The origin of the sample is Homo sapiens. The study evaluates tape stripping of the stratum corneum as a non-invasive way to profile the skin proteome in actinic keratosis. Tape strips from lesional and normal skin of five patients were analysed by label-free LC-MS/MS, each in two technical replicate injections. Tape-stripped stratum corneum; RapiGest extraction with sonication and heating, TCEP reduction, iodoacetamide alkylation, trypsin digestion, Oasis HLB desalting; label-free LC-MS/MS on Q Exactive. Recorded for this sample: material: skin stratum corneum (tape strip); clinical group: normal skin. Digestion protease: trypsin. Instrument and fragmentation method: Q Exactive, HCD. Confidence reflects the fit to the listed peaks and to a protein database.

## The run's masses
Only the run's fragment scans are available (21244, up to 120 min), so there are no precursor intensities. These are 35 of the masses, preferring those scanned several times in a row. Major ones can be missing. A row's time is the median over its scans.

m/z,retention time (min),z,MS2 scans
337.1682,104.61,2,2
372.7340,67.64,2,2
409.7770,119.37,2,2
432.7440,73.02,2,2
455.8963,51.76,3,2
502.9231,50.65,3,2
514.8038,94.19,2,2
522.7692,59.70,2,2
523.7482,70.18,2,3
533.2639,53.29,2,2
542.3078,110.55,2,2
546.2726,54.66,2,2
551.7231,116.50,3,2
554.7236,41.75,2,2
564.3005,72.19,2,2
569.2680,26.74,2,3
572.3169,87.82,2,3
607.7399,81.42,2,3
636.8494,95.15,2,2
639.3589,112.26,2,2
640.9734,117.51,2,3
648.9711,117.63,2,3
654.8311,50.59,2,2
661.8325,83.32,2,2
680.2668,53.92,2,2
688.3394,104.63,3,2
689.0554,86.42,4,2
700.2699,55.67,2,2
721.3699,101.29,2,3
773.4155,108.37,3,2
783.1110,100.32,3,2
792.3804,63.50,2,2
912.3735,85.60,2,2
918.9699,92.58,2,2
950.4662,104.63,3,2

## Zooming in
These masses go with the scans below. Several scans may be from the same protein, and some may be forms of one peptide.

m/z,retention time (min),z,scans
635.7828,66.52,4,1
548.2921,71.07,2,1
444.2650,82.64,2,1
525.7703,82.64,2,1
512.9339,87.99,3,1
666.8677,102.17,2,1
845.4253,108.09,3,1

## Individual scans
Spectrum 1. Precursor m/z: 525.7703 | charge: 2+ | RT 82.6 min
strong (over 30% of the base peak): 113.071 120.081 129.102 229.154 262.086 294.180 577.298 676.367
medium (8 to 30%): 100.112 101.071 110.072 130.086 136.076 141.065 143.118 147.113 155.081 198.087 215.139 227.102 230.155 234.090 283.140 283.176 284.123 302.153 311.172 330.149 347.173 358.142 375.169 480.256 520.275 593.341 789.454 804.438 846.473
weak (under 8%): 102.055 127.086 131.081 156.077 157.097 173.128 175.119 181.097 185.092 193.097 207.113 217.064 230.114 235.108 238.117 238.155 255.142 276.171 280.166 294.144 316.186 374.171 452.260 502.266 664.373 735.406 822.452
Call: [+57.0215]-M[+15.9949]GIVGPEFK, 0.90
Protein: Plectin (PLEC, Q15149)
Identified fragments: imm(E) (102.055), imm(F) (120.081), y1-18 (129.102), y1-17 (130.086), y1 (147.113), b2-64 (198.087), a2 (234.090), b2 (262.086), y2-18 (276.171), internal GPE (284.123), y2 (294.180), b3-64 (311.172), a3 (347.173), internal PEF (374.171), b3 (375.169), y4-18 (502.266), y4 (520.275), y5 (577.298), y6 (676.367), y7 (789.454), y8 (846.473)

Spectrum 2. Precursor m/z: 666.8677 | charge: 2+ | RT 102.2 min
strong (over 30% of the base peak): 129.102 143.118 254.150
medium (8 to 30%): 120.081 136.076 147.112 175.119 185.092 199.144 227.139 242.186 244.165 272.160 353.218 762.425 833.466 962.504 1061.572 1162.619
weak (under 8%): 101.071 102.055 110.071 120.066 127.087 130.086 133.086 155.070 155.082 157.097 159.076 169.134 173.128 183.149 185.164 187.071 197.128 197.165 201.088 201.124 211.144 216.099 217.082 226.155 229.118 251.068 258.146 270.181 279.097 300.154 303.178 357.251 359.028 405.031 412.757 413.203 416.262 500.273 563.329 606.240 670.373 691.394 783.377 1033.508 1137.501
Call: [+57.0215]-LTVEAAQFIQR, 0.85
Protein: Steryl-sulfatase (STS, P08842)
Identified fragments: imm(Q) (101.071), imm(E) (102.055), imm(F) (120.081), a1 (143.118), internal TV-28 (173.128), y1 (175.119), internal EA (201.088), internal TV (201.124), internal VE (229.118), a2 (244.165), b2-18 (254.150), b2 (272.160), internal VEA (300.154), y2 (303.178), b3-18 (353.218), y3 (416.262), b4 (500.273), y4 (563.329), y5 (691.394), y6 (762.425), y7 (833.466), y8 (962.504), y9 (1061.572), y10 (1162.619)

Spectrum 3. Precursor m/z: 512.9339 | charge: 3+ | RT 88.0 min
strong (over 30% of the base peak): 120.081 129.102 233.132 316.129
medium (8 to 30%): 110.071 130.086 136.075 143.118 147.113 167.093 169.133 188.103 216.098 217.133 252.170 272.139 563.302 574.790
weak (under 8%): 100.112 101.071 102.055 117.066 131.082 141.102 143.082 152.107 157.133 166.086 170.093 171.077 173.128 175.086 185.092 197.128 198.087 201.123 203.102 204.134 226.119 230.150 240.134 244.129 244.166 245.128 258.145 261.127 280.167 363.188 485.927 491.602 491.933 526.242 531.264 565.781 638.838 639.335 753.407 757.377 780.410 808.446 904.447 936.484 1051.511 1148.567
Call: M[+15.9949]IKPFFH[+57.0215]SLSEK, 0.90
Protein: Thioredoxin (TXN, P10599)
Identified fragments: imm(E) (102.055), imm(H) (110.071), imm(F) (120.081), y1-18 (129.102), y1-17 (130.086), y1 (147.113), b2-64 (197.128), a2 (233.132), y2-18 (258.145), b2 (261.127), y3 (363.188), precursor-64(3+) (491.602), precursor-64(3+) iso1 (491.933), b8(2+) (531.264), y5 (563.302), y9-18(2+) (565.781), y9(2+) (574.790), y10(2+) (638.838), y10(2+) iso1 (639.335), y6 (757.377), b6 (780.410), y7 (904.447), y8 (1051.511), y9 (1148.567)

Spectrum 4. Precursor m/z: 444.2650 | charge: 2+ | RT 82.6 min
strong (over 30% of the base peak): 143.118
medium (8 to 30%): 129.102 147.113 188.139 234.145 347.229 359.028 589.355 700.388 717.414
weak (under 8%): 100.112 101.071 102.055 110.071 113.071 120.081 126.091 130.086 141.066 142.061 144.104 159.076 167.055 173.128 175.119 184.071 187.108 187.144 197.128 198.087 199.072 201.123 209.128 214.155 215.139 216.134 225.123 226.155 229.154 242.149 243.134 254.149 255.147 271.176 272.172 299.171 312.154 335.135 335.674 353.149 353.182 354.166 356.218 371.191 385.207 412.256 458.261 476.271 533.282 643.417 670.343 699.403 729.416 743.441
Call: [+57.0215]-LQLELSK, 0.90
Protein: Prelamin-A/C (LMNA, P02545) (or a close relative)
Identified fragments: imm(Q) (101.071), imm(E) (102.055), y1-18 (129.102), y1-17 (130.086), a1 (143.118), y1 (147.113), internal LS-28 (173.128), internal LS (201.123), internal QL-28 (214.155), internal LE-28 (215.139), y2-18 (216.134), internal LE-18 (225.123), y2 (234.145), internal QL (242.149), internal LE (243.134), a2 (271.176), b2 (299.171), y3 (347.229), internal QLE-18 (353.182), internal LEL (356.218), internal QLE (371.191), b3 (412.256), y4-18 (458.261), y4 (476.271), y5 (589.355), y6-18 (699.403), y6-17 (700.388), y6 (717.414)

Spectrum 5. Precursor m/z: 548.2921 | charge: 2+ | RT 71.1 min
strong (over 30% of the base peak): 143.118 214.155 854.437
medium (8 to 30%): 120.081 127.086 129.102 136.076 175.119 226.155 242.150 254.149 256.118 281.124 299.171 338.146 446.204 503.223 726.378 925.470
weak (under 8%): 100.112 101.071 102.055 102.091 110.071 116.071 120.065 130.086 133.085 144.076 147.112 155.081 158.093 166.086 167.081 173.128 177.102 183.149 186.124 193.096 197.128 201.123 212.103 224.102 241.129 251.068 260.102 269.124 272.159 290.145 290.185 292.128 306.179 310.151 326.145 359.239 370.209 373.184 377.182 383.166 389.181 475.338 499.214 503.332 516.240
Call: [+57.0215]-LAGAPLPEDR, 0.85
Protein: Steryl-sulfatase (STS, P08842)
Identified fragments: imm(E) (102.055), a1 (143.118), y1-17 (158.093), y1 (175.119), a2 (214.155), b2 (242.150), y2 (290.145), b3 (299.171), b4 (370.209), y4-17 (499.214), y4 (516.240), y6 (726.378), y8 (854.437), y9 (925.470)

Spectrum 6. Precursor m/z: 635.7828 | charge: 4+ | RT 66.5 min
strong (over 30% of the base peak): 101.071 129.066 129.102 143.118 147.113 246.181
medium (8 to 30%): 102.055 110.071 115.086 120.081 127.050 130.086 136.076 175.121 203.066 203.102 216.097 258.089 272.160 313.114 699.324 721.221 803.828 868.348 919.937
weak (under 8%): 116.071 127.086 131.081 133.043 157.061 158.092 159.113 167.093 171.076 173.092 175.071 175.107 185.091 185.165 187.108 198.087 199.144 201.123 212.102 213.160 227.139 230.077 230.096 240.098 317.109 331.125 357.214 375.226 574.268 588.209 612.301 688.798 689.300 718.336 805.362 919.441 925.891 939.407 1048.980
Call: GASDNPC[+57.0215]SEVYHGPH[+57.0215]ANSEVEVK, 0.25
Protein: Carboxypeptidase A4 (CPA4, Q9UI42), if the peptide is right
Identified fragments: a2 (101.071), imm(E) (102.055), imm(H) (110.071), b2 (129.066), y1-18 (129.102), y1-17 (130.086), imm(C(cam)) (133.043), imm(Y) (136.076), y1 (147.113), b3-18 (198.087), b3 (216.097), y2 (246.181), b4-18 (313.114), internal SDN (317.109), b4 (331.125), y3-18 (357.214), y3 (375.226), y11(2+) (612.301), y18(3+) (699.324), y16(2+) (919.937), b17(2+) (925.891)

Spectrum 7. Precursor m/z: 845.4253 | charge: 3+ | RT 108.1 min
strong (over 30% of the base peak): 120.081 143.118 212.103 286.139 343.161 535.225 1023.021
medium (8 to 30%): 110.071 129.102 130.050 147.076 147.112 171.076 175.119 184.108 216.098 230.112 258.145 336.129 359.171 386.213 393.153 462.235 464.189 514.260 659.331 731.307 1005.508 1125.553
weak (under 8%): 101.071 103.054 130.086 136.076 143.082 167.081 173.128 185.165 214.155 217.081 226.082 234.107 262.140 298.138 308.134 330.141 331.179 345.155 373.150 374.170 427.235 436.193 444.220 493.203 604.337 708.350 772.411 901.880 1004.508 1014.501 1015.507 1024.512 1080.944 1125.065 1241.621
Call: [+57.0215]-LDGFPPGRPSPDNLNQIC[+57.0215]LPNR, 0.40
Protein: Extracellular matrix protein 1 (ECM1, Q16610), if the peptide is right
Identified fragments: imm(Q) (101.071), imm(F) (120.081), a1 (143.118), y1 (175.119), internal PN-28 (184.108), internal PN (212.103), a2 (258.145), b2 (286.139), b3 (343.161), y3 (386.213), y5 (659.331), y6 (772.411), y18(2+) (1023.021), y20(2+) (1125.065)

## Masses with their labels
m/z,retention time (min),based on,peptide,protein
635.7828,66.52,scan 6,GASDNPC[+57.0215]SEVYHGPH[+57.0215]ANSEVEVK (only a guess),"CPA4, if the peptide is right"
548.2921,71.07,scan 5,[+57.0215]-LAGAPLPEDR,STS
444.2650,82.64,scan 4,[+57.0215]-LQLELSK,LMNA (or a close relative)
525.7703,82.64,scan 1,[+57.0215]-M[+15.9949]GIVGPEFK,PLEC
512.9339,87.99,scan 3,M[+15.9949]IKPFFH[+57.0215]SLSEK,TXN
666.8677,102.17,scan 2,[+57.0215]-LTVEAAQFIQR,STS
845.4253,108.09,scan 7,[+57.0215]-LDGFPPGRPSPDNLNQIC[+57.0215]LPNR (only a guess),"ECM1, if the peptide is right"

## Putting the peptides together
- Scans 2 and 5: 2 peptides of Steryl-sulfatase (STS, P08842). These scans cover residues 264-274 and 410-419 of its 583 residues.